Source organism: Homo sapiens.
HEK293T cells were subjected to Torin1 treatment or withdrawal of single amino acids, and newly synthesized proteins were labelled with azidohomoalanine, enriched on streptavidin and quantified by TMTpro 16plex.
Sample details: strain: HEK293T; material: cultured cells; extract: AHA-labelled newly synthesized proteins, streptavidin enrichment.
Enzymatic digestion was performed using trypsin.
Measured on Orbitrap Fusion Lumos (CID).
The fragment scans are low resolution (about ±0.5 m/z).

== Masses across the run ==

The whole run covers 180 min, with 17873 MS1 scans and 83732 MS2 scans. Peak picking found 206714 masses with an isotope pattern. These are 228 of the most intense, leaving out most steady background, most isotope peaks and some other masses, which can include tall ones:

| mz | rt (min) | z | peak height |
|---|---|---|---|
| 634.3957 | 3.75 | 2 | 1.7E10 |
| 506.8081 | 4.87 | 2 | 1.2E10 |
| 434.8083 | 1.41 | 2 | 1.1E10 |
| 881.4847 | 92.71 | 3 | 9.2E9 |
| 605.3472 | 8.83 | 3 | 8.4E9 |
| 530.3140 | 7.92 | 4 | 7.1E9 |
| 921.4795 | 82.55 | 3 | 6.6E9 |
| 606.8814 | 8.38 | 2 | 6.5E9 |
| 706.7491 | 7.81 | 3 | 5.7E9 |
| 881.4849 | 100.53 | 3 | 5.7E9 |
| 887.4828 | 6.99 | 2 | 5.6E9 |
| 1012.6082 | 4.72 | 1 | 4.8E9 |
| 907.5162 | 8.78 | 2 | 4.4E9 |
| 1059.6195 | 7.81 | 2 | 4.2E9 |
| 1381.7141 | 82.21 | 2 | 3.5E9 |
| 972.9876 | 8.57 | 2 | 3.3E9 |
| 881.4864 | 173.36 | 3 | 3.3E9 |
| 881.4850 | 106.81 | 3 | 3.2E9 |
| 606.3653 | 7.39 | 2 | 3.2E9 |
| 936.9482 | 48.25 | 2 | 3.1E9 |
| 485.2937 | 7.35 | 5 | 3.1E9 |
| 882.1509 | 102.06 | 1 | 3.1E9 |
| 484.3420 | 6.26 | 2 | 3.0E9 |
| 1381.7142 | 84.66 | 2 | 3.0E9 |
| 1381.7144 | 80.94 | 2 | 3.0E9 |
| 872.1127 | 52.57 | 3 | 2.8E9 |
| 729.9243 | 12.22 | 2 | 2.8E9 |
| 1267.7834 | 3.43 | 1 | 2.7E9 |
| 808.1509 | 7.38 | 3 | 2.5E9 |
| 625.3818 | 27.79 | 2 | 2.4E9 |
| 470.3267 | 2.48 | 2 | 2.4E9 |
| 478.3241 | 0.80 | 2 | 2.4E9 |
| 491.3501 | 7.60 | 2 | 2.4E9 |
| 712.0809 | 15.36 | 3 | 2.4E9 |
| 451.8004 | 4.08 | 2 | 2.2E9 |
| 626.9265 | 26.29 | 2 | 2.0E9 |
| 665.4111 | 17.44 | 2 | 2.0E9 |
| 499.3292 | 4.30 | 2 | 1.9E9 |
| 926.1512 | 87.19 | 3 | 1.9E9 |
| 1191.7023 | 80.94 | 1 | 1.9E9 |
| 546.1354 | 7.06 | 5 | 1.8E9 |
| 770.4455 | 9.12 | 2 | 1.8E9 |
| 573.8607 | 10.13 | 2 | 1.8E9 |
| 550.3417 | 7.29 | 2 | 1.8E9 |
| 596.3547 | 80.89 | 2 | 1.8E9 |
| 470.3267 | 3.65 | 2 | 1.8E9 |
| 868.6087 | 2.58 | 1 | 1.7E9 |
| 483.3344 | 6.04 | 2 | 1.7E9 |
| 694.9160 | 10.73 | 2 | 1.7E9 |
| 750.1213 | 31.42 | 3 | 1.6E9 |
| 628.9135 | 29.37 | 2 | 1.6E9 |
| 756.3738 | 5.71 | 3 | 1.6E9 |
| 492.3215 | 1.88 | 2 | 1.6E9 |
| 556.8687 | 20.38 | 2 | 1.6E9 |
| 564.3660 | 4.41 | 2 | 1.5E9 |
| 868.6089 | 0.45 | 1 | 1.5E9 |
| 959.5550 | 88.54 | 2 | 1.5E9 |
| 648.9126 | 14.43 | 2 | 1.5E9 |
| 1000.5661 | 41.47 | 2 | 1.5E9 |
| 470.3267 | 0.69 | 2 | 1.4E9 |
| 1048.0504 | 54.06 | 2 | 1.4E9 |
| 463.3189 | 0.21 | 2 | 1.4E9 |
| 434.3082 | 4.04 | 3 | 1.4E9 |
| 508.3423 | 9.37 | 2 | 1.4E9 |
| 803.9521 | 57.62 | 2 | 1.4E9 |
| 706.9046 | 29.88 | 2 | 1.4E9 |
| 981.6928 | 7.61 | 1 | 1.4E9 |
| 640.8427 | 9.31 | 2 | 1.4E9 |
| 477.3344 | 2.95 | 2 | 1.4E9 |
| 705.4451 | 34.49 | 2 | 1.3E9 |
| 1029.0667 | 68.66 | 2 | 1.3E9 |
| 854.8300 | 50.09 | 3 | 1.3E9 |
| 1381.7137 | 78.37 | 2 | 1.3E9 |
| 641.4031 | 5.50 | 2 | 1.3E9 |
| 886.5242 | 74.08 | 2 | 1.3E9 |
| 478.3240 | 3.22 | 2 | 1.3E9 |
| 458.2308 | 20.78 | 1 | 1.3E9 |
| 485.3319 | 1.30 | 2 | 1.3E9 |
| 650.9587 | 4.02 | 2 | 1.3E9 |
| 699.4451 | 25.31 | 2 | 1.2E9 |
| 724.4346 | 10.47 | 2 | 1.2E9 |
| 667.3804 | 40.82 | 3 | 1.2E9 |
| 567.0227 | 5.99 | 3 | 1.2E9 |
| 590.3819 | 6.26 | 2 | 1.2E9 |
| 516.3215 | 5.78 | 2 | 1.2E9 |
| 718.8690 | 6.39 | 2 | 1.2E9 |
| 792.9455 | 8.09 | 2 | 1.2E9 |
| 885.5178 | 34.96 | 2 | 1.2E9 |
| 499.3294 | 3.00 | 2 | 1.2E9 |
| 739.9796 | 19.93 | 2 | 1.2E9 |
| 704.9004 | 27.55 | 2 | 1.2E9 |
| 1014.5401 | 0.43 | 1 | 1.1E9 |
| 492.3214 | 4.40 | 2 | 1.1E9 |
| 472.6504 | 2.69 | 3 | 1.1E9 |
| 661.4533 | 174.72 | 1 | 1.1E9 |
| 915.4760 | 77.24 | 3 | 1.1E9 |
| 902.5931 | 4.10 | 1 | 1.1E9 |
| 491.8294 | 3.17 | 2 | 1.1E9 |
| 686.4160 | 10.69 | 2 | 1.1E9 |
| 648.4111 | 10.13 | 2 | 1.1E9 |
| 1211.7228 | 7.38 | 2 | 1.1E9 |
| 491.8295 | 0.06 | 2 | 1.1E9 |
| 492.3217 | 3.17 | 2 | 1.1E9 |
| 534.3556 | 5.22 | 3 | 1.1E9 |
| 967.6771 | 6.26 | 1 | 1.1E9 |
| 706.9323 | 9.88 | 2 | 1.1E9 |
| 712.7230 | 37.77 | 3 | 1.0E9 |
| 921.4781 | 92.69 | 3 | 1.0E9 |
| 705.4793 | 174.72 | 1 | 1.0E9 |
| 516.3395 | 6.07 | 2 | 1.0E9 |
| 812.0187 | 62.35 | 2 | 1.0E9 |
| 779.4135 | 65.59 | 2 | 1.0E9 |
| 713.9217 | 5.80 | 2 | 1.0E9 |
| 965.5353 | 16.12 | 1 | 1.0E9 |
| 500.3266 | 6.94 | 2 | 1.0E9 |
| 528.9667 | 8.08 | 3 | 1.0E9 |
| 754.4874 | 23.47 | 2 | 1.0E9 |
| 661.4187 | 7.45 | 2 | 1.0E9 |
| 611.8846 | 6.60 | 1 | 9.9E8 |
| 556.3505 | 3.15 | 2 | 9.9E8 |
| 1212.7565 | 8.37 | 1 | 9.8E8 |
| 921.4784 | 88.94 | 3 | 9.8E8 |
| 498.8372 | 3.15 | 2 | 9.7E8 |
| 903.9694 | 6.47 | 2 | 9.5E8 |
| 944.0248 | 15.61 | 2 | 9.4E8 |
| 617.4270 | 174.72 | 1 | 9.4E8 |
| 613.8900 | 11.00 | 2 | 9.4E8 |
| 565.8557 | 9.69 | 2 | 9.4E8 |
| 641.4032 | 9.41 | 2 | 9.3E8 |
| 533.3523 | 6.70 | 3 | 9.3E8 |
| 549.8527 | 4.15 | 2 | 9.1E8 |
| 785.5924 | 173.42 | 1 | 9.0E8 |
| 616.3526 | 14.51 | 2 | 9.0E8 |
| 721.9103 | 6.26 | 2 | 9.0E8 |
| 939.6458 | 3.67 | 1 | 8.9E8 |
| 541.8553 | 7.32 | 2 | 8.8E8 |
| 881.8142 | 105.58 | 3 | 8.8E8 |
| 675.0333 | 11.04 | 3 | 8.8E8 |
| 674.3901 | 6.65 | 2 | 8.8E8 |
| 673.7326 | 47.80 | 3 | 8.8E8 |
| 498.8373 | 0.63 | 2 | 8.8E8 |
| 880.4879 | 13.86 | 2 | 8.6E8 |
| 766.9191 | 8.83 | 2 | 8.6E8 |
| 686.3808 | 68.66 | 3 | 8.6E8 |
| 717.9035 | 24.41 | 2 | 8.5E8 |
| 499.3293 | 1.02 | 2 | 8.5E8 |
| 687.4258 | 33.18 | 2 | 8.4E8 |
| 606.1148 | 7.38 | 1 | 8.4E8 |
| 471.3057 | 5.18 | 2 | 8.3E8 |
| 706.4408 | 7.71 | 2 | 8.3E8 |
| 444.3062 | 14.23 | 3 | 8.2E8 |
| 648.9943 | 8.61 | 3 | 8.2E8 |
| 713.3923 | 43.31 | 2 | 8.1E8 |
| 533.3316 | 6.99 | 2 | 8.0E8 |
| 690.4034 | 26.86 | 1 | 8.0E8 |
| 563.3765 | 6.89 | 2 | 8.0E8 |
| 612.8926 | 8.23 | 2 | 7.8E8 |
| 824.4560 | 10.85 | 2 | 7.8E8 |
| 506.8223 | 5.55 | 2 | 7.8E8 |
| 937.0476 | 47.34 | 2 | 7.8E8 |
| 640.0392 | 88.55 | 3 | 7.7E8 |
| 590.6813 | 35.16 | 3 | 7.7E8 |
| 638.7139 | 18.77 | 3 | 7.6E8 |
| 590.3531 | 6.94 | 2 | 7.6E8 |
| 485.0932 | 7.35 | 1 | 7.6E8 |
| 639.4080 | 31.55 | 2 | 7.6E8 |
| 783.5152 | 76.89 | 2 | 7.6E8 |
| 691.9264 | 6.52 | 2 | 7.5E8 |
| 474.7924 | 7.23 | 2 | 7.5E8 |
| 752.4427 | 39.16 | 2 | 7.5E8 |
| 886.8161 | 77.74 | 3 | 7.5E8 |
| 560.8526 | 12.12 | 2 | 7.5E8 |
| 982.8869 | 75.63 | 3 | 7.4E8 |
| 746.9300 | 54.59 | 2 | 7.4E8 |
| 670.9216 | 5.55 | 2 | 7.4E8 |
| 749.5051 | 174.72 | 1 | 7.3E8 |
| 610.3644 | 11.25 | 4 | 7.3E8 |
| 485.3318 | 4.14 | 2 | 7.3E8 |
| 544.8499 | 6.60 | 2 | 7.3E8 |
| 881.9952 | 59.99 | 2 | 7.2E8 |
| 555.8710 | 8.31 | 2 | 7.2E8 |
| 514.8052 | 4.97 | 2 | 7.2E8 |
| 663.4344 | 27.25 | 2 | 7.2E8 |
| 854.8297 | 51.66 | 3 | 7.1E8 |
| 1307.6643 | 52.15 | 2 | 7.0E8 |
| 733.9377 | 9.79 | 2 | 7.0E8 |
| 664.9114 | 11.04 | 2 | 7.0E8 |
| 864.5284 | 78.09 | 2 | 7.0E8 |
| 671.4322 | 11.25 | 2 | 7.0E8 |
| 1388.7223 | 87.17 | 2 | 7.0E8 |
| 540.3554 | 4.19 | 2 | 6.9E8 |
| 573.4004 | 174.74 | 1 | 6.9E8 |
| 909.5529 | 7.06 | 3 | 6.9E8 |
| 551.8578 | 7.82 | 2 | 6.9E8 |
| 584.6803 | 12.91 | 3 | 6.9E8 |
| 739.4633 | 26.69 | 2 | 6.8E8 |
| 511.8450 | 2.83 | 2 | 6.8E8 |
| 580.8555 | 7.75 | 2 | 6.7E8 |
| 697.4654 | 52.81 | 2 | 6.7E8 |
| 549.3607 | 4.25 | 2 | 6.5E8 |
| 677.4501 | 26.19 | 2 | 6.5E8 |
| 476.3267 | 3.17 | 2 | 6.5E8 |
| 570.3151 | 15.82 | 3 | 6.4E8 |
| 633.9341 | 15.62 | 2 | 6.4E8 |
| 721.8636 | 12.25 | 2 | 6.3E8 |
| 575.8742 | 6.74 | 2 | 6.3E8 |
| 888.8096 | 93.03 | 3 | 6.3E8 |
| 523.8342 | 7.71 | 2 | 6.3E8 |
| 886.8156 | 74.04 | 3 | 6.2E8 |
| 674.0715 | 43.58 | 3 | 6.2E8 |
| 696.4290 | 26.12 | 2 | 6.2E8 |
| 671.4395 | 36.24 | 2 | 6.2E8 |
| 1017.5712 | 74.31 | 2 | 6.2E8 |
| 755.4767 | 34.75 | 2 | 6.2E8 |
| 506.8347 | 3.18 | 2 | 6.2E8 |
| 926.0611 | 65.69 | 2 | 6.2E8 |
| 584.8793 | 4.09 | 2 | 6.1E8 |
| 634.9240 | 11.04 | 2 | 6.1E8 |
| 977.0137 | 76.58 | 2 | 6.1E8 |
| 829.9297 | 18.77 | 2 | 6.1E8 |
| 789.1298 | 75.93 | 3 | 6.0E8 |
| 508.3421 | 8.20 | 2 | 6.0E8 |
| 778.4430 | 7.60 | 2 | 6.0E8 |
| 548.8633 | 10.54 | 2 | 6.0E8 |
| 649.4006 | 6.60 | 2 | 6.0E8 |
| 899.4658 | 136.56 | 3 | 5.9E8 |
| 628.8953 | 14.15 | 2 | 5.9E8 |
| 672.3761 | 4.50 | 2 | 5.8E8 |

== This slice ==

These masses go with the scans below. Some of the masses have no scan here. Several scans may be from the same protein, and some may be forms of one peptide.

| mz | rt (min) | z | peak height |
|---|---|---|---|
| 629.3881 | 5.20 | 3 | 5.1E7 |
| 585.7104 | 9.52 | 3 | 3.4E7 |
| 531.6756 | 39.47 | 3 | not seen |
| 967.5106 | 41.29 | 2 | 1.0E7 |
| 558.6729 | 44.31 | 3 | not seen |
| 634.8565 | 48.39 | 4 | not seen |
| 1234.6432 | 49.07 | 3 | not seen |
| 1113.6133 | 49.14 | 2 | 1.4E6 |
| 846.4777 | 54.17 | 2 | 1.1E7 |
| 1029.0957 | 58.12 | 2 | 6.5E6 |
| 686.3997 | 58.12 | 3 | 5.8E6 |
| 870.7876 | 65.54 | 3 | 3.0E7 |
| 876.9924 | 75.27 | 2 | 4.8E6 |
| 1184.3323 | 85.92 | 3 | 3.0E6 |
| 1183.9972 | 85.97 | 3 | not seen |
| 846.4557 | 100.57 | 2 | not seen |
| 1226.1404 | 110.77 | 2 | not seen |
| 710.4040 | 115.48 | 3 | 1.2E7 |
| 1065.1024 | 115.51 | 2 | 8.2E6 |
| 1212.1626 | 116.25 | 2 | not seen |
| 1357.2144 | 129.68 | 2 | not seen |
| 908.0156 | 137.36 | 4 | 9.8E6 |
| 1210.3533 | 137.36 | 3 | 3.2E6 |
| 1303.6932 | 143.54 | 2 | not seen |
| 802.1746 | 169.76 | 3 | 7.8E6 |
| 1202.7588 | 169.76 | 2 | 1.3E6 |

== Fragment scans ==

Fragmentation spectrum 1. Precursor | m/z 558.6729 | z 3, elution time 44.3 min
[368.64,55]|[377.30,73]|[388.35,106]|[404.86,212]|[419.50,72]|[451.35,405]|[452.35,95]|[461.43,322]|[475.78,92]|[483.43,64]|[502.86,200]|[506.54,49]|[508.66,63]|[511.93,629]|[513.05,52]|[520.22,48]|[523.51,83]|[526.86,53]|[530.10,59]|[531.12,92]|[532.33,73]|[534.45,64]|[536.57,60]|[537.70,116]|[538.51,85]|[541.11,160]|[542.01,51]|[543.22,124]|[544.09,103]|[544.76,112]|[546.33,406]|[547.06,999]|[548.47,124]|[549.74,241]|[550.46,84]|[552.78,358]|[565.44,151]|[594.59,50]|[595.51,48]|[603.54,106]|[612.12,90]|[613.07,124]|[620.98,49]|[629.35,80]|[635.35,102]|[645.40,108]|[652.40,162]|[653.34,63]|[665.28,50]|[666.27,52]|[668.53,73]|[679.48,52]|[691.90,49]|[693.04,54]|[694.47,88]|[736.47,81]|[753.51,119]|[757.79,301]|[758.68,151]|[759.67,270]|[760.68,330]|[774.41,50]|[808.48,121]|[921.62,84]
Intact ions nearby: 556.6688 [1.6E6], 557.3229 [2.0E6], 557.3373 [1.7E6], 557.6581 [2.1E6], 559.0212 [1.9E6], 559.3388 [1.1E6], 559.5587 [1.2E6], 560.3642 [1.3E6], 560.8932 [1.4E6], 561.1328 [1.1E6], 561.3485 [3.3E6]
Possible peptides:
1) [TMTpro]-VIQYLTSNK[TMTpro]: 99%
Source protein: Nuclear valosin-containing protein-like (NVL, O15381)
Fragment assignments: [(451.35, "y1+ +K[TMTpro]"), (565.44, "y2+ +N"), (652.40, "y3+ +S"), (753.51, "y4+ +T"), (377.30, "y4++"), (645.40, "b3+ +[TMTpro]-VIQ"), (808.48, "b4+ +Y"), (404.86, "b4++"), (921.62, "b5+ +L"), (461.43, "b5++"), (511.93, "b6++ +T"), (635.35, "y3-NH3+"), (736.47, "y4-NH3+"), (502.86, "b6-H2O++"), (546.33, "b7-H2O++"), (603.54, "b8-H2O++"), (552.78, "parent-H2O+++"), (452.35, "y1+ isotope"), (653.34, "y3+ isotope")]

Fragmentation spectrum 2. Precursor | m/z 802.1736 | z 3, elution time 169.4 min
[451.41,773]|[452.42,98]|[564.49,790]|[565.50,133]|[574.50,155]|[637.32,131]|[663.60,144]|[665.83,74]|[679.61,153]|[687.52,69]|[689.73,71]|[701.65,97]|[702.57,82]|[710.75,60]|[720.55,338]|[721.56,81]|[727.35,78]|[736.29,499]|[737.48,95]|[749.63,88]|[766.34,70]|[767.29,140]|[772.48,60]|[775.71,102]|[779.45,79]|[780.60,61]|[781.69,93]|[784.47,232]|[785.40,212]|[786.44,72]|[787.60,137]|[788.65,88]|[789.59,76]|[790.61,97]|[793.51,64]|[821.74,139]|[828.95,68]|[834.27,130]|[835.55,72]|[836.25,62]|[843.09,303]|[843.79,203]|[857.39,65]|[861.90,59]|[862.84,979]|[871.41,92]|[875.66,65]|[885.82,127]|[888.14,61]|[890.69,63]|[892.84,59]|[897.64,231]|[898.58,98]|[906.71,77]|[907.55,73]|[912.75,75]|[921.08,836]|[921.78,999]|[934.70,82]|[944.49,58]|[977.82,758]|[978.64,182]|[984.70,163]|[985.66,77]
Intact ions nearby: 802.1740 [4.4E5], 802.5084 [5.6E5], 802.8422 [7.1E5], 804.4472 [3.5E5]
Possible peptides:
1) [TMTpro]-VGLPLLSPEFLLTGVLK[TMTpro]: 99%
Source protein: Mediator of DNA damage checkpoint protein 1 (MDC1, Q14676)
Fragment assignments: [(451.41, "y1+ +K[TMTpro]"), (564.49, "y2+ +L"), (663.60, "y3+ +V"), (720.55, "y4+ +G"), (821.74, "y5+ +T"), (934.70, "y6+ +L"), (574.50, "b3+ +[TMTpro]-VGL"), (897.64, "b6+ +PLL"), (984.70, "b7+ +S"), (679.61, "b10++ +PEF"), (736.29, "b11++ +L"), (843.09, "b13++ +LT"), (921.08, "b15++ +GV"), (977.82, "b16++ +L"), (834.27, "b13-H2O++"), (862.84, "b14-H2O++"), (452.42, "y1+ isotope"), (565.50, "y2+ isotope"), (721.56, "y4+ isotope"), (898.58, "b6+ isotope"), (985.66, "b7+ isotope")]

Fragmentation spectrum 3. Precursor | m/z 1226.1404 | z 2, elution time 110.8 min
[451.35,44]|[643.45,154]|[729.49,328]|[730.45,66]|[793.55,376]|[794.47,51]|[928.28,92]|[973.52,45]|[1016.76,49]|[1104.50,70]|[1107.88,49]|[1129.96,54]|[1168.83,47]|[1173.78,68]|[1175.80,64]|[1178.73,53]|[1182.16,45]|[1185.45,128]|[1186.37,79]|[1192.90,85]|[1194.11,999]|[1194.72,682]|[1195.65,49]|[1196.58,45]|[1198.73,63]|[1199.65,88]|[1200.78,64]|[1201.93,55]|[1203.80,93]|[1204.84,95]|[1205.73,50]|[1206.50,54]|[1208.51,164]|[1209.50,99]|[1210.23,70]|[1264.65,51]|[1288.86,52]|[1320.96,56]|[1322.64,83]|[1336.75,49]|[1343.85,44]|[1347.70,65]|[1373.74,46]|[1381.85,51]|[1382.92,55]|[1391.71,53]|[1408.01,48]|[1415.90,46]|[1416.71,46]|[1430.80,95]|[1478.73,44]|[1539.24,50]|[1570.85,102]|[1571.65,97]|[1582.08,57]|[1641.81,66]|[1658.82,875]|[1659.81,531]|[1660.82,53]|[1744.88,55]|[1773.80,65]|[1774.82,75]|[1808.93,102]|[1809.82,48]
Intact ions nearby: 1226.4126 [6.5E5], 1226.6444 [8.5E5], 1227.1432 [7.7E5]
Possible peptides:
1) [TMTpro]-M[Oxidation]LLDPMGGIVMTNDGNAILR: 90%
Source protein: T-complex protein 1 subunit gamma (CCT3, P49368)
Fragment assignments: [(643.45, "y6+"), (973.52, "y9+ +TND"), (1104.50, "y10+ +M"), (1203.80, "y11+ +V"), (1373.74, "y13+ +GI"), (1430.80, "y14+ +G"), (1658.82, "y16+ +PM"), (1773.80, "y17+ +D"), (793.55, "b4+"), (1347.70, "b10+"), (1478.73, "b11+ +M"), (1808.93, "b14+ +TND"), (1641.81, "y16-NH3+"), (794.47, "b4+ isotope"), (1659.81, "y16+ isotope"), (1774.82, "y17+ isotope"), (1809.82, "b14+ isotope")]

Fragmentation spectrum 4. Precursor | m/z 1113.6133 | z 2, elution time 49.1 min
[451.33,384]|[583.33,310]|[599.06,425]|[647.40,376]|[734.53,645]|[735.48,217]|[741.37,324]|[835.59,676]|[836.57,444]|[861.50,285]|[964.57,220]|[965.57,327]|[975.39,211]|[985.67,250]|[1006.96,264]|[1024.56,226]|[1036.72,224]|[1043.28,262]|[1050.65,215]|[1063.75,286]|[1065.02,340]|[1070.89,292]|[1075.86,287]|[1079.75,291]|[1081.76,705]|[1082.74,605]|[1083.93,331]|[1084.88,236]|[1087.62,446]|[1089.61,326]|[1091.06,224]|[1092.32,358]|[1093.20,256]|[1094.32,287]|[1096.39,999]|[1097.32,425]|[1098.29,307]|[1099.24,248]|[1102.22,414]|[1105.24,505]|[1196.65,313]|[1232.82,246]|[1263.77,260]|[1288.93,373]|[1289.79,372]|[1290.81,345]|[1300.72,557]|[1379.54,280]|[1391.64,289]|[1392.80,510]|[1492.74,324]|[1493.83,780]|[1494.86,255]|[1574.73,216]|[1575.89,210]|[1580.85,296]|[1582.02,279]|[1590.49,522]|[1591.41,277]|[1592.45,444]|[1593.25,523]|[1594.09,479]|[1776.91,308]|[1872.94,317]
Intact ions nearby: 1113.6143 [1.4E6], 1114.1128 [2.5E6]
Possible peptides:
1) [TMTpro]-DVQSPGFLNEPLSSK[TMTpro]: 90%
Source protein: Outer kinetochore KNL1 complex subunit KNL1 (KNL1, Q8NG31)
Fragment assignments: [(451.33, "y1+ +K[TMTpro]"), (835.59, "y5+"), (964.57, "y6+ +E"), (1492.74, "y11+"), (647.40, "b3+ +[TMTpro]-DVQ"), (734.53, "b4+ +S"), (1391.64, "b10+"), (735.48, "b4+ isotope"), (836.57, "y5+ isotope")]

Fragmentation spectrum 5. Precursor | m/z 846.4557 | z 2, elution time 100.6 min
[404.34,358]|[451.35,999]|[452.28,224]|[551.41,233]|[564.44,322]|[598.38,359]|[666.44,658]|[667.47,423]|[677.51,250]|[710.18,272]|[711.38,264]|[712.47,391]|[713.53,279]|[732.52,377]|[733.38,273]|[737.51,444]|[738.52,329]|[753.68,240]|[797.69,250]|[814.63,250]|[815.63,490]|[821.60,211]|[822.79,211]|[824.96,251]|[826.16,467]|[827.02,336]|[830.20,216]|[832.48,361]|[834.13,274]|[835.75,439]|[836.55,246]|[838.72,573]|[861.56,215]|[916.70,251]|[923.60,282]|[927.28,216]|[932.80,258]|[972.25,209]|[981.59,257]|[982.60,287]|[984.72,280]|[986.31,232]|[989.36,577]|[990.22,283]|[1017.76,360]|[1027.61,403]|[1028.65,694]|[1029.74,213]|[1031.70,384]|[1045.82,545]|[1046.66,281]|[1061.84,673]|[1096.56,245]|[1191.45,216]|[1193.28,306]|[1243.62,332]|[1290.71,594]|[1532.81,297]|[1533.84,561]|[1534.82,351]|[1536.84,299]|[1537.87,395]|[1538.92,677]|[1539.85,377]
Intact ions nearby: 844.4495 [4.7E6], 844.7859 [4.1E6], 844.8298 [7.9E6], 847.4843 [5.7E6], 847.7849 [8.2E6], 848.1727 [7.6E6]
Possible peptides: unknown

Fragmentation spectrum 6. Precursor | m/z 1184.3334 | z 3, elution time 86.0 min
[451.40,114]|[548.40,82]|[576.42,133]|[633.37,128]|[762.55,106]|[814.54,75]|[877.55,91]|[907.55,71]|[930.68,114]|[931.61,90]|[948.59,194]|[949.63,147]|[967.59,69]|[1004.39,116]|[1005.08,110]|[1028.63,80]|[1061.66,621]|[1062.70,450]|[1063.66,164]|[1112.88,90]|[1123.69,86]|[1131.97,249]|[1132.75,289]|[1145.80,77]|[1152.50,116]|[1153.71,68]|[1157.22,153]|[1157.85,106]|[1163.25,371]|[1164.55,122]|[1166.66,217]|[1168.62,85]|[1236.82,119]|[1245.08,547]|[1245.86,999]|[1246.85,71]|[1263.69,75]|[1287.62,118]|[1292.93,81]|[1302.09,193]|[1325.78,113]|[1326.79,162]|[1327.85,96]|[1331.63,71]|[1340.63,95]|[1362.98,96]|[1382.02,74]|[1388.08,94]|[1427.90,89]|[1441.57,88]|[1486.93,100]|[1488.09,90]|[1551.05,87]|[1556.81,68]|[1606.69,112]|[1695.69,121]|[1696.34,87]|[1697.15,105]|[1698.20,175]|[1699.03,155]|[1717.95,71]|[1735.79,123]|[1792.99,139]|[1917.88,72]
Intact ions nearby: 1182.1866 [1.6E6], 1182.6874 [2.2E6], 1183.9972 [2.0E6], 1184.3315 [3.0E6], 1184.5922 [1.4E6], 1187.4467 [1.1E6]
Possible peptides:
1) [TMTpro]-AAESLTAIPEPASPQLLETPIHASQIQ[Deamidated]K[TMTpro] via the M+1 peak: 30%
2) [TMTpro]-AAESLTAIPEPASPQLLETPIHASQ[Deamidated]IQK[TMTpro] via the M+1 peak: 30%
3) [TMTpro]-AAESLTAIPEPASPQLLETPIHASQIQK[TMTpro] via the M+2 peak: 15%
4) [TMTpro]-AAESLTAIPEPASPQ[Deamidated]LLETPIHASQIQK[TMTpro] via the M+1 peak: 10%
The extra dalton could be deamidation or an isotope peak.
Source protein: Mediator of DNA damage checkpoint protein 1 (MDC1, Q14676)
Fragment assignments (top candidate): [(451.40, "y1+ +K[TMTpro]"), (1326.79, "y9+"), (1427.90, "y10+ +T"), (1556.81, "y11+ +E"), (1131.97, "y18++"), (1245.08, "y20++ +PE"), (1302.09, "y21++ +I"), (1388.08, "y23++ +TA"), (576.42, "b3+ +[TMTpro]-AAE"), (877.55, "b6+ +SLT"), (948.59, "b7+ +A"), (1061.66, "b8+ +I"), (1287.62, "b10+ +PE"), (1112.88, "b19++"), (1292.93, "y21-H2O++"), (548.40, "a3+"), (949.63, "b7+ isotope"), (1062.70, "b8+ isotope"), (1327.85, "y9+ isotope")]

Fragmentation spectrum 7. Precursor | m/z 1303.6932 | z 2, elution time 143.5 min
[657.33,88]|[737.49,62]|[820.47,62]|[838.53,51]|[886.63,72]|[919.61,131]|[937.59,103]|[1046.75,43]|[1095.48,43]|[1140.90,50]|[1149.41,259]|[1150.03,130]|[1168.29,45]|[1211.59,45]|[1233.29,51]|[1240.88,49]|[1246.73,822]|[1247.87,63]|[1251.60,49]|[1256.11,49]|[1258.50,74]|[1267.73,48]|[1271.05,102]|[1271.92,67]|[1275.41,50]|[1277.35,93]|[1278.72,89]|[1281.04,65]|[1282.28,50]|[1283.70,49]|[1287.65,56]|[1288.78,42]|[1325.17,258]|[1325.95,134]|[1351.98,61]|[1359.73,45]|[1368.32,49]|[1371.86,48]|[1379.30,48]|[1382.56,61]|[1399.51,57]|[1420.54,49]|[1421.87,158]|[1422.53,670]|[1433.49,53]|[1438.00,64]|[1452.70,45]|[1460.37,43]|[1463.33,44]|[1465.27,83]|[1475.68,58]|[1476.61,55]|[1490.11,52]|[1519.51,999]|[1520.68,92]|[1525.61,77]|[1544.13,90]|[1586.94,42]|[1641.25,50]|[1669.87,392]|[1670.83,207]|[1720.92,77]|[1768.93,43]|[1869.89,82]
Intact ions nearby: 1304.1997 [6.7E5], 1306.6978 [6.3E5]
Possible peptides:
1) [TMTpro]-EGFVTVPNVTWADIGALEDIR: 90%
Source protein: Nuclear valosin-containing protein-like (NVL, O15381)
Fragment assignments: [(886.63, "y8+"), (1359.73, "y12+"), (1669.87, "y15+ +PNV"), (1768.93, "y16+ +V"), (1869.89, "y17+ +T"), (737.49, "b4+"), (838.53, "b5+ +T"), (937.59, "b6+ +V"), (1720.92, "b13+"), (820.47, "b5-H2O+"), (919.61, "b6-H2O+"), (1670.83, "y15+ isotope")]

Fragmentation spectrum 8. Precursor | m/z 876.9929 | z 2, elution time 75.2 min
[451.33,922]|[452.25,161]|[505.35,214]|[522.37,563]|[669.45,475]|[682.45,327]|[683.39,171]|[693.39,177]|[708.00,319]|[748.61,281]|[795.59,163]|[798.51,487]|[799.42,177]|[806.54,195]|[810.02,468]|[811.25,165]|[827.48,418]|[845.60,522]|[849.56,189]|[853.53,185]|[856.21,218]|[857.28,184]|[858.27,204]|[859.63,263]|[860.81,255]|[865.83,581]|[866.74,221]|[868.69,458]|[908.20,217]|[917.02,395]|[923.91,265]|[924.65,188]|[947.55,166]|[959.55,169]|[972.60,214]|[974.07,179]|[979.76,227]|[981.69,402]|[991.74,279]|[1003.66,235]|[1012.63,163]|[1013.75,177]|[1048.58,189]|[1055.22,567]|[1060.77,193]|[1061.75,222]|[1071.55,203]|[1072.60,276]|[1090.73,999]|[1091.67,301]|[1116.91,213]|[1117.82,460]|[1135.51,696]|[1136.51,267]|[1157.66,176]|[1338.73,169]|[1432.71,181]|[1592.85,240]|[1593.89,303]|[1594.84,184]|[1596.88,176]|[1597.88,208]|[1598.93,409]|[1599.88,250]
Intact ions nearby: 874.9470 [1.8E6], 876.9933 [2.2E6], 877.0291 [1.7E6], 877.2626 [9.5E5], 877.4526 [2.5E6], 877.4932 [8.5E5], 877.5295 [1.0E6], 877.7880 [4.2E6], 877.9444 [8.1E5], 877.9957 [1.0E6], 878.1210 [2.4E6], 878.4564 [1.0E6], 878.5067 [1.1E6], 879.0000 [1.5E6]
Possible peptides:
1) [TMTpro]-YVDIGVLASDLQR: 45%
Source protein: Nuclear valosin-containing protein-like (NVL, O15381), if the peptide is right
Fragment assignments: [(451.33, "y8++"), (1071.55, "y10+ +IG"), (682.45, "b3+ +[TMTpro]-YVD"), (795.59, "b4+ +I"), (1135.51, "b8+"), (1432.71, "b11-H2O+"), (683.39, "b3+ isotope"), (1136.51, "b8+ isotope")]

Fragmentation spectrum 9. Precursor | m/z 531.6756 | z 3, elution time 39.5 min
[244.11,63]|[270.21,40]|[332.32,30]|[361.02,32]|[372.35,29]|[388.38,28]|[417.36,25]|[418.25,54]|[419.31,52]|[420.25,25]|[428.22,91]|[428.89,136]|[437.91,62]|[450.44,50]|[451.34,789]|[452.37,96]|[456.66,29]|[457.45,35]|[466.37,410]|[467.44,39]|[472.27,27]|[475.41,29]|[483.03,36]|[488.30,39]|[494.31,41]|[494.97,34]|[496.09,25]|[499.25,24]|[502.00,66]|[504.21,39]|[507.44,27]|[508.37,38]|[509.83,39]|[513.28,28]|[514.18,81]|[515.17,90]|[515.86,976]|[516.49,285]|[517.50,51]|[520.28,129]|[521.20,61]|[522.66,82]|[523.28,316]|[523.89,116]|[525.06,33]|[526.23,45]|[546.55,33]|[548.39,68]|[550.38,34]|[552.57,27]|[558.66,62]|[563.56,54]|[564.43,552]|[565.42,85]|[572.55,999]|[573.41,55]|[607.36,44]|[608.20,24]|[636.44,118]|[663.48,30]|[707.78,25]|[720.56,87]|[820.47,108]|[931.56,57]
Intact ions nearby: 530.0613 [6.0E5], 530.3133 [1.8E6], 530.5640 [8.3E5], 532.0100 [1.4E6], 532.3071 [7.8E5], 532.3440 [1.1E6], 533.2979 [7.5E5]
Possible peptides:
1) [TMTpro]-IVLSTLPNK[TMTpro]: 50%
2) [TMTpro]-FLPRLPNK[TMTpro]: 5%
More than one sequence is compatible with the scan.
Fragment assignments (top candidate): [(451.34, "y1+ +K[TMTpro]"), (388.38, "y4++ +LPN"), (418.25, "b1+ +[TMTpro]-I"), (931.56, "b6+"), (466.37, "b6++"), (515.17, "b7++ +P"), (452.37, "y1+ isotope")]

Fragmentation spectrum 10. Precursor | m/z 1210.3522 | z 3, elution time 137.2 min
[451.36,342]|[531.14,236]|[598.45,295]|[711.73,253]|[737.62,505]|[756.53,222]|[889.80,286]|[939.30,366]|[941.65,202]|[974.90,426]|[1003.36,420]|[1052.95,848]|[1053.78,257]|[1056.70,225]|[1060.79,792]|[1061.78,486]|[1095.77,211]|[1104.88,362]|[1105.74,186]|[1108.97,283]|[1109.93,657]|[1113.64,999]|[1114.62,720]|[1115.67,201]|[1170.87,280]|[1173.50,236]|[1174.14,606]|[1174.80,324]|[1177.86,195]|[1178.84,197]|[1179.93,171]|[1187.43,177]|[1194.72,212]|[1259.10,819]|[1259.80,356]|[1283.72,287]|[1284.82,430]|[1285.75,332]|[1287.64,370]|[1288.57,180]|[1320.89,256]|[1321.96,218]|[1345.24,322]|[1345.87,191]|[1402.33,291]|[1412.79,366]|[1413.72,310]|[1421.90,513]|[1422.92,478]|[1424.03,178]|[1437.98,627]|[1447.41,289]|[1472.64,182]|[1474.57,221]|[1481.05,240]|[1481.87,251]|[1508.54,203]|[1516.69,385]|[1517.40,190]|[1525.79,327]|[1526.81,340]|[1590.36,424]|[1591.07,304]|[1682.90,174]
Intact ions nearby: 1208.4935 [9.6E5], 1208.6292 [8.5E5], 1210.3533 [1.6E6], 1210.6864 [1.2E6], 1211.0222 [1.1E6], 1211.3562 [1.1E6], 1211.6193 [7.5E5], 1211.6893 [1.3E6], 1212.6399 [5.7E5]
Possible peptides:
1) [TMTpro]-K[TMTpro]PLLPYTPGSDVAGVIEAVGDNASAFK[TMTpro]: 99%
Source protein: Quinone oxidoreductase (CRYZ, Q08257)
Fragment assignments: [(451.36, "y1+ +K[TMTpro]"), (598.45, "y2+ +F"), (756.53, "y4+ +SA"), (941.65, "y6+ +NA"), (1056.70, "y7+ +D"), (1113.64, "y8+ +G"), (1283.72, "y10+ +AV"), (1412.79, "y11+ +E"), (1525.79, "y12+ +I"), (1104.88, "y20++"), (737.62, "b1+ +[TMTpro]-K[TMTpro]"), (1060.79, "b4+ +PLL"), (531.14, "b4++"), (1320.89, "b6+ +PY"), (1421.90, "b7+ +T"), (711.73, "b7++"), (889.80, "b11++"), (939.30, "b12++ +V"), (974.90, "b13++ +A"), (1003.36, "b14++ +G"), (1052.95, "b15++ +V"), (1174.14, "b17++ +IE"), (1259.10, "b19++ +AV"), (1287.64, "b20++ +G"), (1345.24, "b21++ +D"), (1481.05, "b24++ +NAS"), (1516.69, "b25++ +A"), (1590.36, "b26++ +F"), (1194.72, "y9-H2O+"), (1095.77, "y20-H2O++"), (1061.78, "b4+ isotope"), (1114.62, "y8+ isotope"), (1321.96, "b6+ isotope"), (1413.72, "y11+ isotope"), (1422.92, "b7+ isotope"), (1526.81, "y12+ isotope")]

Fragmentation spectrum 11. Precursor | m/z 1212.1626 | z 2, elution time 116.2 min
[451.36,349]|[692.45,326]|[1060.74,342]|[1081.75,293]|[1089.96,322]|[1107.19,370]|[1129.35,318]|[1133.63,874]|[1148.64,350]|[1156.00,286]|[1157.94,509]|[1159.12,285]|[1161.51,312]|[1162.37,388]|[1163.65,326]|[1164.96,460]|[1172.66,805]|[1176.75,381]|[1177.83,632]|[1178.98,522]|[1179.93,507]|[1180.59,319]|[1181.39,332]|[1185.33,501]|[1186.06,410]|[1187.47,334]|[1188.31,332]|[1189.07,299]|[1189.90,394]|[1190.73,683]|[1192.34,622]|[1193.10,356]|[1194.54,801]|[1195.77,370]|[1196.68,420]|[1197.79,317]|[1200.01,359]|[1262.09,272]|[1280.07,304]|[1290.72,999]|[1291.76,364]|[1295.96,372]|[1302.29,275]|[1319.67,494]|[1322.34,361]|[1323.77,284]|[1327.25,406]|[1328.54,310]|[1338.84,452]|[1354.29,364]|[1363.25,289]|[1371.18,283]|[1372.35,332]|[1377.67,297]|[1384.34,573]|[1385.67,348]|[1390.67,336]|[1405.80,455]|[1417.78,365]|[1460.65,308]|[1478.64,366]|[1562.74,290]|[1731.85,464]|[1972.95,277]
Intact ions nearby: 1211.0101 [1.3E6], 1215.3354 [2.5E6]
Possible peptides:
1) [TMTpro]-EDLQEVDGEIEAVLQK[TMTpro]: 90%
Source protein: Nuclear valosin-containing protein-like (NVL, O15381)
Fragment assignments: [(451.36, "y1+ +K[TMTpro]"), (692.45, "y3+ +LQ"), (1290.72, "y9+"), (1405.80, "y10+ +D"), (1133.63, "b7+"), (1190.73, "b8+ +G"), (1319.67, "b9+ +E"), (1731.85, "b13+"), (1972.95, "b15+ +LQ"), (1291.76, "y9+ isotope")]

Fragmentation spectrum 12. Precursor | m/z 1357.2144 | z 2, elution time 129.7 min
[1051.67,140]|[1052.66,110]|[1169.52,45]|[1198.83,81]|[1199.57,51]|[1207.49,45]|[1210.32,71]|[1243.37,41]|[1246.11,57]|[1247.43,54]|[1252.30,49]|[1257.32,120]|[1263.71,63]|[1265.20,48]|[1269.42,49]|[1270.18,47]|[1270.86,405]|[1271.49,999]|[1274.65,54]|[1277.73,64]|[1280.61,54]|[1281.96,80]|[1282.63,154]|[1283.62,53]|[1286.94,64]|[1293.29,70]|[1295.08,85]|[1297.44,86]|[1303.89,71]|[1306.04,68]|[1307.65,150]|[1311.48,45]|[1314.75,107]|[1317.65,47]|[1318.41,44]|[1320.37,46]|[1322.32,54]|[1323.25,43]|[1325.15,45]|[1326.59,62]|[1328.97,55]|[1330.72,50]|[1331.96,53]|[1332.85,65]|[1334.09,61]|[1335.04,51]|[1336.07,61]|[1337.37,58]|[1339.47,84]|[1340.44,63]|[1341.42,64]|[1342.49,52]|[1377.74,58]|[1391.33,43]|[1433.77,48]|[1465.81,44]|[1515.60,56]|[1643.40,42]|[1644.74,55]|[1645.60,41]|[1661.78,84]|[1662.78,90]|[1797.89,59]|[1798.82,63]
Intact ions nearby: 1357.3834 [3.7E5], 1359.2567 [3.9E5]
Possible peptides:
1) [TMTpro]-FLSGSWSEFSTQPENFLK[TMTpro] via the M+1 peak: 55%
Source protein: Telomerase Cajal body protein 1 (WRAP53, Q9BUR4), if the peptide is right
Fragment assignments: [(1051.67, "y6+"), (1280.61, "y8+ +TQ"), (1198.83, "b8+"), (1661.78, "b12+"), (1263.71, "y8-NH3+"), (1644.74, "b12-NH3+"), (1052.66, "y6+ isotope"), (1645.60, "b12-NH3+ isotope"), (1662.78, "b12+ isotope")]

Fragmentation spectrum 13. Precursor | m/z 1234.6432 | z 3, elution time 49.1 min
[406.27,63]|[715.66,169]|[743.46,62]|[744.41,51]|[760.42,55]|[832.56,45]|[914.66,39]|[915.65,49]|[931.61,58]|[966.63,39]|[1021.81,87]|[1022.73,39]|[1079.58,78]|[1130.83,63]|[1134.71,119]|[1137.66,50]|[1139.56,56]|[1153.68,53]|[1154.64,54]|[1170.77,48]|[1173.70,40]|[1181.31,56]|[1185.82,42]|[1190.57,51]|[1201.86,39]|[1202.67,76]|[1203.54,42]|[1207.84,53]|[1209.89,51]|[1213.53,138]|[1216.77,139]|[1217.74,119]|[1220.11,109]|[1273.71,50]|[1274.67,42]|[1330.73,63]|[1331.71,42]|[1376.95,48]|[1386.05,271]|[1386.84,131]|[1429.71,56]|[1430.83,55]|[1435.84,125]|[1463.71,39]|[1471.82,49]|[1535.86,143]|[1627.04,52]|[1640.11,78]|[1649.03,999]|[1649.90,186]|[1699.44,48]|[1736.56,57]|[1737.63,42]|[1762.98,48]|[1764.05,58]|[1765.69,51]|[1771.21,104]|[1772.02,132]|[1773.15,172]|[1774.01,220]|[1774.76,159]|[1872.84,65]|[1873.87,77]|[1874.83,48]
Possible peptides:
1) [TMTpro]-TPETVVPTALELQ[Deamidated]PSTSTDRPVTSEPTSQATR: 55%
Source protein: Mediator of DNA damage checkpoint protein 1 (MDC1, Q14676), if the peptide is right
Fragment assignments: [(760.42, "y7+"), (1273.71, "y12+"), (1429.71, "y13+ +R"), (715.66, "y13++"), (1130.83, "y21++"), (1386.05, "y26++"), (1435.84, "y27++ +V"), (1535.86, "y29++ +TV"), (1649.03, "y31++ +PE"), (406.27, "b1+ +[TMTpro]-T"), (832.56, "b5+"), (931.61, "b6+ +V"), (1079.58, "b18++"), (1471.82, "b25++"), (743.46, "y7-NH3+"), (1764.05, "b14-H2O+"), (1274.67, "y12+ isotope"), (1430.83, "y13+ isotope")]

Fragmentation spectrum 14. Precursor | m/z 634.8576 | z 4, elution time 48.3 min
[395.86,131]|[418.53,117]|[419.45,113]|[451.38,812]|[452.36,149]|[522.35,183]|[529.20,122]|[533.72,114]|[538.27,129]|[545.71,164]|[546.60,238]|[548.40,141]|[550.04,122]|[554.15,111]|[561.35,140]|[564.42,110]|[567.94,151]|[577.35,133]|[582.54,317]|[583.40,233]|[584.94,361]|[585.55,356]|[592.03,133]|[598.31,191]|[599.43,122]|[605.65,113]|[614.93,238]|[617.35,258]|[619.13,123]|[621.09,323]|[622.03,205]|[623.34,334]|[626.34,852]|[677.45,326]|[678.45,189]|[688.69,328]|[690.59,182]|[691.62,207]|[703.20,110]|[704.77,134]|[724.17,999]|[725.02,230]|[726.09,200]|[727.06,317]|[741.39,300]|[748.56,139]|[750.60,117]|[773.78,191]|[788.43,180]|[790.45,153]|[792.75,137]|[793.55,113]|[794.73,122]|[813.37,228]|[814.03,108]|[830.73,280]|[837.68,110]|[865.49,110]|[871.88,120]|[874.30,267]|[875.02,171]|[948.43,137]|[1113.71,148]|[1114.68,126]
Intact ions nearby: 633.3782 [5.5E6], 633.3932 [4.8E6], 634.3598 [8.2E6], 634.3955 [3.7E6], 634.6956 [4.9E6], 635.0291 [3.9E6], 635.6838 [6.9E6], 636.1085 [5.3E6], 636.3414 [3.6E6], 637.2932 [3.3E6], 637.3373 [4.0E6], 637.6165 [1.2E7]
Possible peptides:
1) [TMTpro]-AEGDISNVANGFK[TMTpro]SHLIR: 98%
Source protein: Ataxin-10 (ATXN10, Q9UBB4)
Fragment assignments: [(538.27, "y4+"), (688.69, "y9++"), (724.17, "y10++ +A"), (773.78, "y11++ +V"), (830.73, "y12++ +N"), (874.30, "y13++ +S"), (621.09, "y14+++ +I"), (677.45, "b4+"), (790.45, "b5+ +I"), (678.45, "b4+ isotope")]

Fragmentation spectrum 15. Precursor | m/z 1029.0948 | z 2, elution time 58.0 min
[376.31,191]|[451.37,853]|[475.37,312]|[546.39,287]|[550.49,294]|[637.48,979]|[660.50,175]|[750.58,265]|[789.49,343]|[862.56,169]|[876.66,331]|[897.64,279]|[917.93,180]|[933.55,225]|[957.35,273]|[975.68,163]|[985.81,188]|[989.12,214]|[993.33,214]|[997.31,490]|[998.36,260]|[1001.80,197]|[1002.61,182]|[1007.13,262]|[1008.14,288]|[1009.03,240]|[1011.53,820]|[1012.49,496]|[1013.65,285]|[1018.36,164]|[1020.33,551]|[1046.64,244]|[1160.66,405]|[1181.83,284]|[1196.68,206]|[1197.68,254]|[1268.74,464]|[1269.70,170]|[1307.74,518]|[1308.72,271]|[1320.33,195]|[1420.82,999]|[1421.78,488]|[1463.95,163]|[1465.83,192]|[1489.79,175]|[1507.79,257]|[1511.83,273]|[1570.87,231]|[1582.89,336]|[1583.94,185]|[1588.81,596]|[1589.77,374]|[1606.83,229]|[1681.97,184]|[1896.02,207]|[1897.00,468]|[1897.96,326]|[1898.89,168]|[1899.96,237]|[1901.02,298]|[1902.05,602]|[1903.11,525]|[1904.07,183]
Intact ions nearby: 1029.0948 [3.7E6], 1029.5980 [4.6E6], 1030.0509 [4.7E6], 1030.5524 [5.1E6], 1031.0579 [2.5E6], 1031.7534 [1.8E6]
Possible peptides:
1) [TMTpro]-AVANESGLNFISVK[TMTpro]: 99%
Source protein: Nuclear valosin-containing protein-like (NVL, O15381)
Fragment assignments: [(451.37, "y1+ +K[TMTpro]"), (550.49, "y2+ +V"), (637.48, "y3+ +S"), (750.58, "y4+ +I"), (897.64, "y5+ +F"), (1011.53, "y6+ +N"), (1181.83, "y8+ +GL"), (1268.74, "y9+ +S"), (1511.83, "y11+ +NE"), (1582.89, "y12+ +A"), (1681.97, "y13+ +V"), (376.31, "b1+ +[TMTpro]-A"), (475.37, "b2+ +V"), (546.39, "b3+ +A"), (660.50, "b4+ +N"), (789.49, "b5+ +E"), (876.66, "b6+ +S"), (933.55, "b7+ +G"), (1046.64, "b8+ +L"), (1160.66, "b9+ +N"), (1307.74, "b10+ +F"), (1420.82, "b11+ +I"), (1507.79, "b12+ +S"), (1606.83, "b13+ +V"), (1489.79, "b12-H2O+"), (1588.81, "b13-H2O+"), (1020.33, "parent-H2O++"), (1012.49, "y6+ isotope"), (1269.70, "y9+ isotope"), (1308.72, "b10+ isotope"), (1421.78, "b11+ isotope"), (1583.94, "y12+ isotope"), (1589.77, "b13-H2O+ isotope")]

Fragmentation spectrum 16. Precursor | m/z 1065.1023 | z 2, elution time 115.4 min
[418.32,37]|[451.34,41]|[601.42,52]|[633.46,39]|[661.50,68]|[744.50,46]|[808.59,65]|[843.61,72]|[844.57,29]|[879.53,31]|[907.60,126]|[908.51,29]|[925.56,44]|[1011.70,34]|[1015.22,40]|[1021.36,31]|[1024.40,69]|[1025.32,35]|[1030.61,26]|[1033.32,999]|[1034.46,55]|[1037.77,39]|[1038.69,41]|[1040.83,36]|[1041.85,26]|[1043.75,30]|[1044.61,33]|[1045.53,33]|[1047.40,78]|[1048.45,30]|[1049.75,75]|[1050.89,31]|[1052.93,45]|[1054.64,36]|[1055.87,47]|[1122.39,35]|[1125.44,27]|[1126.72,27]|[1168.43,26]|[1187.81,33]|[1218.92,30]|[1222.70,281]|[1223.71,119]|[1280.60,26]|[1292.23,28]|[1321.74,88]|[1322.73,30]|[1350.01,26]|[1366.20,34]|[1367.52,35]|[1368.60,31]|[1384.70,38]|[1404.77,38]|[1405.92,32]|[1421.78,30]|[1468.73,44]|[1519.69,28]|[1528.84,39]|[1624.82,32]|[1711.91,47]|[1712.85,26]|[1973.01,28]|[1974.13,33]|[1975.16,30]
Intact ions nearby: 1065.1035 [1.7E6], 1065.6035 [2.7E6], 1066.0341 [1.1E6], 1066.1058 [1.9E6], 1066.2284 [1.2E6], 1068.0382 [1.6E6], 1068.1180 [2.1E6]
Possible peptides:
1) [TMTpro]-LSGVM[Oxidation]VPAPIQDLEALR: 99%
Source protein: Ataxin-10 (ATXN10, Q9UBB4)
Fragment assignments: [(601.42, "y5+"), (1054.64, "y9+"), (1222.70, "y11+ +PA"), (1321.74, "y12+ +V"), (1468.73, "y13+ +M[Oxidation]"), (1711.91, "y16+ +SGV"), (418.32, "b1+ +[TMTpro]-L"), (808.59, "b5+"), (907.60, "b6+ +V"), (1528.84, "b12+"), (633.46, "a4+"), (879.53, "a6+"), (908.51, "b6+ isotope"), (1223.71, "y11+ isotope"), (1322.73, "y12+ isotope"), (1712.85, "y16+ isotope")]

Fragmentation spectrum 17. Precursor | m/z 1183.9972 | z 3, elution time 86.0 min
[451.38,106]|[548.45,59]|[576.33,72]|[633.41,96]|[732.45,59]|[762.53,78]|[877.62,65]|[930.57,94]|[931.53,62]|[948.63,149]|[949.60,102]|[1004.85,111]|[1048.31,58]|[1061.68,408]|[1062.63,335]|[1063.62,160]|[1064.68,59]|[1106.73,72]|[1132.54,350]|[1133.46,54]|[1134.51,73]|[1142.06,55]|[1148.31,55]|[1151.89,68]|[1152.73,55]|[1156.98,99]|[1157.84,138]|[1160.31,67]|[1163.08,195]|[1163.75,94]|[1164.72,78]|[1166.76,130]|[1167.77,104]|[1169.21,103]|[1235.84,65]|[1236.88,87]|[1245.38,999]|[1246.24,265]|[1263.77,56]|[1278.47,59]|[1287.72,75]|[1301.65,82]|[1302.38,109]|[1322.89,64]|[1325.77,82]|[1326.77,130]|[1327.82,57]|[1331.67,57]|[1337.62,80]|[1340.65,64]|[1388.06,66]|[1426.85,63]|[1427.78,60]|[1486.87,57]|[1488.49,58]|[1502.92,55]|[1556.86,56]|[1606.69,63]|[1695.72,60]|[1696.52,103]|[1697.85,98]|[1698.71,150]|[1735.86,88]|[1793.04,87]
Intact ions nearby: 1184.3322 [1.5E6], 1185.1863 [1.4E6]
Possible peptides:
1) [TMTpro]-AAESLTAIPEPASPQLLETPIHASQIQ[Deamidated]K[TMTpro]: 40%
2) [TMTpro]-AAESLTAIPEPASPQLLETPIHASQ[Deamidated]IQK[TMTpro]: 35%
3) [TMTpro]-AAESLTAIPEPASPQ[Deamidated]LLETPIHASQIQK[TMTpro]: 10%
The peaks do not settle the modification site.
Source protein: Mediator of DNA damage checkpoint protein 1 (MDC1, Q14676)
Fragment assignments (top candidate): [(451.38, "y1+ +K[TMTpro]"), (1326.77, "y9+"), (1556.86, "y11+ +ET"), (1004.85, "y15++"), (1048.31, "y16++ +S"), (1132.54, "y18++ +PA"), (1245.38, "y20++ +PE"), (1301.65, "y21++ +I"), (1337.62, "y22++ +A"), (1388.06, "y23++ +T"), (576.33, "b3+ +[TMTpro]-AAE"), (877.62, "b6+ +SLT"), (948.63, "b7+ +A"), (1061.68, "b8+ +I"), (1287.72, "b10+ +PE"), (930.57, "b7-H2O+"), (548.45, "a3+"), (931.53, "b7-H2O+ isotope"), (949.60, "b7+ isotope"), (1062.63, "b8+ isotope"), (1327.82, "y9+ isotope")]

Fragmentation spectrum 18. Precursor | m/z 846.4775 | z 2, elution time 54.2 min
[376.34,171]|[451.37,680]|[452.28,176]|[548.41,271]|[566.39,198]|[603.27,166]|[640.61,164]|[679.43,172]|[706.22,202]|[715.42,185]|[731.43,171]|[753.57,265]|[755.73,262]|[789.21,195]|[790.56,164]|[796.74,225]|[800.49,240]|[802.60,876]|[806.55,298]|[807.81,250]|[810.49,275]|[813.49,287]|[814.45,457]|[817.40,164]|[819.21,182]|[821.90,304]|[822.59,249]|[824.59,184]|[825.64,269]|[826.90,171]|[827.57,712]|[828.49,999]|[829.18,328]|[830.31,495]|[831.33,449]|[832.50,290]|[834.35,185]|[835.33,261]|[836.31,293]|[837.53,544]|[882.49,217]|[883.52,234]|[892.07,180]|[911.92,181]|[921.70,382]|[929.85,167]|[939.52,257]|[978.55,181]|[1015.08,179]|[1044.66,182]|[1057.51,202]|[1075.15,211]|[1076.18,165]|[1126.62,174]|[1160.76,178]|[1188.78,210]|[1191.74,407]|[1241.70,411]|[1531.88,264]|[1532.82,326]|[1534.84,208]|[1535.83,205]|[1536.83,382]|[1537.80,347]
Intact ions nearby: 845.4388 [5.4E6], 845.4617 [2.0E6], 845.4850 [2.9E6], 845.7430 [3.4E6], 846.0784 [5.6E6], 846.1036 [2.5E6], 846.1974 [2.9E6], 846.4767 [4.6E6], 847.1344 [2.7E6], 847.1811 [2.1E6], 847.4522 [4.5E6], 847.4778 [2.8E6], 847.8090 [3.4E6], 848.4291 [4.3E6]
Possible peptides:
1) [TMTpro]-ATYLEMLDK[TMTpro]: 99%
Source protein: Protein MON2 homolog (MON2, Q7Z3U7)
Fragment assignments: [(451.37, "y1+ +K[TMTpro]"), (566.39, "y2+ +D"), (679.43, "y3+ +L"), (810.49, "y4+ +M"), (939.52, "y5+ +E"), (376.34, "b1+ +[TMTpro]-A"), (640.61, "b3+ +TY"), (753.57, "b4+ +L"), (882.49, "b5+ +E"), (1126.62, "b7+ +ML"), (1241.70, "b8+ +D"), (548.41, "y2-H2O+"), (837.53, "parent-H2O++"), (452.28, "y1+ isotope")]

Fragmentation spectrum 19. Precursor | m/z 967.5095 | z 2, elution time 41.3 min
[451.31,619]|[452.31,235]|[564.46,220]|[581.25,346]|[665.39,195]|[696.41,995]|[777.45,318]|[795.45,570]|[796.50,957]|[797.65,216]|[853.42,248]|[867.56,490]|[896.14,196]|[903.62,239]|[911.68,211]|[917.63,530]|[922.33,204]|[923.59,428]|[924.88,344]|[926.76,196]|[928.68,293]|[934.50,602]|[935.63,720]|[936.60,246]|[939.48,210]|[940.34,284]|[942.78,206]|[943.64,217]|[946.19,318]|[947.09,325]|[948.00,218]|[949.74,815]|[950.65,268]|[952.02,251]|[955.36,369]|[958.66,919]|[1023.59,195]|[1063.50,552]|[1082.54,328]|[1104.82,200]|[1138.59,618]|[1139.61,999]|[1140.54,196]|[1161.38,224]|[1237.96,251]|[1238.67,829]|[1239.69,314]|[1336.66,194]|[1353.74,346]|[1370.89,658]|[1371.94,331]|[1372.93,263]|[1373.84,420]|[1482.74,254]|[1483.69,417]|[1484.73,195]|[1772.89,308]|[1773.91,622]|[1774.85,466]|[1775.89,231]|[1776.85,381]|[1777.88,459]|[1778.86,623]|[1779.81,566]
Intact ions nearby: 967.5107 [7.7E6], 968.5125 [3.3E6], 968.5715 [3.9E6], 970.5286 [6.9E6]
Possible peptides:
1) [TMTpro]-FEDVGGNDMTLK[TMTpro]: 99%
Source protein: Nuclear valosin-containing protein-like (NVL, O15381)
Fragment assignments: [(451.31, "y1+ +K[TMTpro]"), (564.46, "y2+ +L"), (665.39, "y3+ +T"), (796.50, "y4+ +M"), (911.68, "y5+ +D"), (1082.54, "y7+ +GN"), (1139.61, "y8+ +G"), (1238.67, "y9+ +V"), (1353.74, "y10+ +D"), (1482.74, "y11+ +E"), (452.31, "b1+ +[TMTpro]-F"), (581.25, "b2+ +E"), (696.41, "b3+ +D"), (795.45, "b4+ +V"), (1023.59, "b7+ +GGN"), (1138.59, "b8+ +D"), (1483.69, "b11+ +MTL"), (1336.66, "y10-NH3+"), (777.45, "b4-H2O+"), (958.66, "parent-H2O++"), (797.65, "y4+ isotope"), (1140.54, "y8+ isotope"), (1239.69, "y9+ isotope"), (1484.73, "b11+ isotope")]

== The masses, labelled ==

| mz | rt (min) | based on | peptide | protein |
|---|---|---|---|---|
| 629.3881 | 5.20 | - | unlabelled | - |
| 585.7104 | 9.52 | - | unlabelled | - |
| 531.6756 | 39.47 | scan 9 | [TMTpro]-IVLSTLPNK[TMTpro] (uncertain) | - |
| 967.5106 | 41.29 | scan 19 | [TMTpro]-FEDVGGNDMTLK[TMTpro] | NVL |
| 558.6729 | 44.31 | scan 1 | [TMTpro]-VIQYLTSNK[TMTpro] | NVL |
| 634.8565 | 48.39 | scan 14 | [TMTpro]-AEGDISNVANGFK[TMTpro]SHLIR | ATXN10 |
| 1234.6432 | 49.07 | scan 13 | [TMTpro]-TPETVVPTALELQ[Deamidated]PSTSTDRPVTSEPTSQATR (uncertain) | MDC1, if the peptide is right |
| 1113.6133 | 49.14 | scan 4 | [TMTpro]-DVQSPGFLNEPLSSK[TMTpro] | KNL1 |
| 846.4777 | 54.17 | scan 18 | [TMTpro]-ATYLEMLDK[TMTpro] | MON2 |
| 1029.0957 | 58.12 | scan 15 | [TMTpro]-AVANESGLNFISVK[TMTpro] | NVL |
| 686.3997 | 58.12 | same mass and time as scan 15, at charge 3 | [TMTpro]-AVANESGLNFISVK[TMTpro] | NVL |
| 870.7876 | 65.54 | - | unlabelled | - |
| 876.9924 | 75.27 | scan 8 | [TMTpro]-YVDIGVLASDLQR (only a guess) | NVL, if the peptide is right |
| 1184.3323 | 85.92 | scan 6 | [TMTpro]-AAESLTAIPEPASPQLLETPIHASQIQ[Deamidated]K[TMTpro] via the M+1 peak (uncertain) | MDC1 |
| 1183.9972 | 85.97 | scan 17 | [TMTpro]-AAESLTAIPEPASPQLLETPIHASQIQ[Deamidated]K[TMTpro] (site uncertain) | MDC1 |
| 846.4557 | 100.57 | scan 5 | unlabelled | - |
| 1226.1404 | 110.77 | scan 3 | [TMTpro]-M[Oxidation]LLDPMGGIVMTNDGNAILR | CCT3 |
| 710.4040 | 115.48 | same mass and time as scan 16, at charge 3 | [TMTpro]-LSGVM[Oxidation]VPAPIQDLEALR | ATXN10 |
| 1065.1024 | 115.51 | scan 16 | [TMTpro]-LSGVM[Oxidation]VPAPIQDLEALR | ATXN10 |
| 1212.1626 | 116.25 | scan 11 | [TMTpro]-EDLQEVDGEIEAVLQK[TMTpro] | NVL |
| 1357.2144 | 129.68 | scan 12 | [TMTpro]-FLSGSWSEFSTQPENFLK[TMTpro] via the M+1 peak (uncertain) | WRAP53, if the peptide is right |
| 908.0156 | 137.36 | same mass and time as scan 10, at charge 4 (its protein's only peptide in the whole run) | [TMTpro]-K[TMTpro]PLLPYTPGSDVAGVIEAVGDNASAFK[TMTpro] | CRYZ (rests on one peptide) |
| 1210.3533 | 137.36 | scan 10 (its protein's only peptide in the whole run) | [TMTpro]-K[TMTpro]PLLPYTPGSDVAGVIEAVGDNASAFK[TMTpro] | CRYZ (rests on one peptide) |
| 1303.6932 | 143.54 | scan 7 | [TMTpro]-EGFVTVPNVTWADIGALEDIR | NVL |
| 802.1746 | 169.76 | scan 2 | [TMTpro]-VGLPLLSPEFLLTGVLK[TMTpro] | MDC1 |
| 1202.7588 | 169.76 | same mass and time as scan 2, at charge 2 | [TMTpro]-VGLPLLSPEFLLTGVLK[TMTpro] | MDC1 |

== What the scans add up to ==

- Scans 1, 7, 11, 15 and 19: 5 peptides of Nuclear valosin-containing protein-like (NVL, O15381). These scans cover residues 17-25, 233-248, 264-275, 570-590 and 634-647 of its 856 residues. Scan 8 may belong here too.
- Scans 2, 6 and 17: 2 peptides of Mediator of DNA damage checkpoint protein 1 (MDC1, Q14676). These scans cover residues 1763-1790 and 2055-2071 of its 2089 residues. Scan 13 may belong here too.
- Scans 14 and 16: 2 peptides of Ataxin-10 (ATXN10, Q9UBB4). These scans cover residues 11-27 and 359-376 of its 475 residues.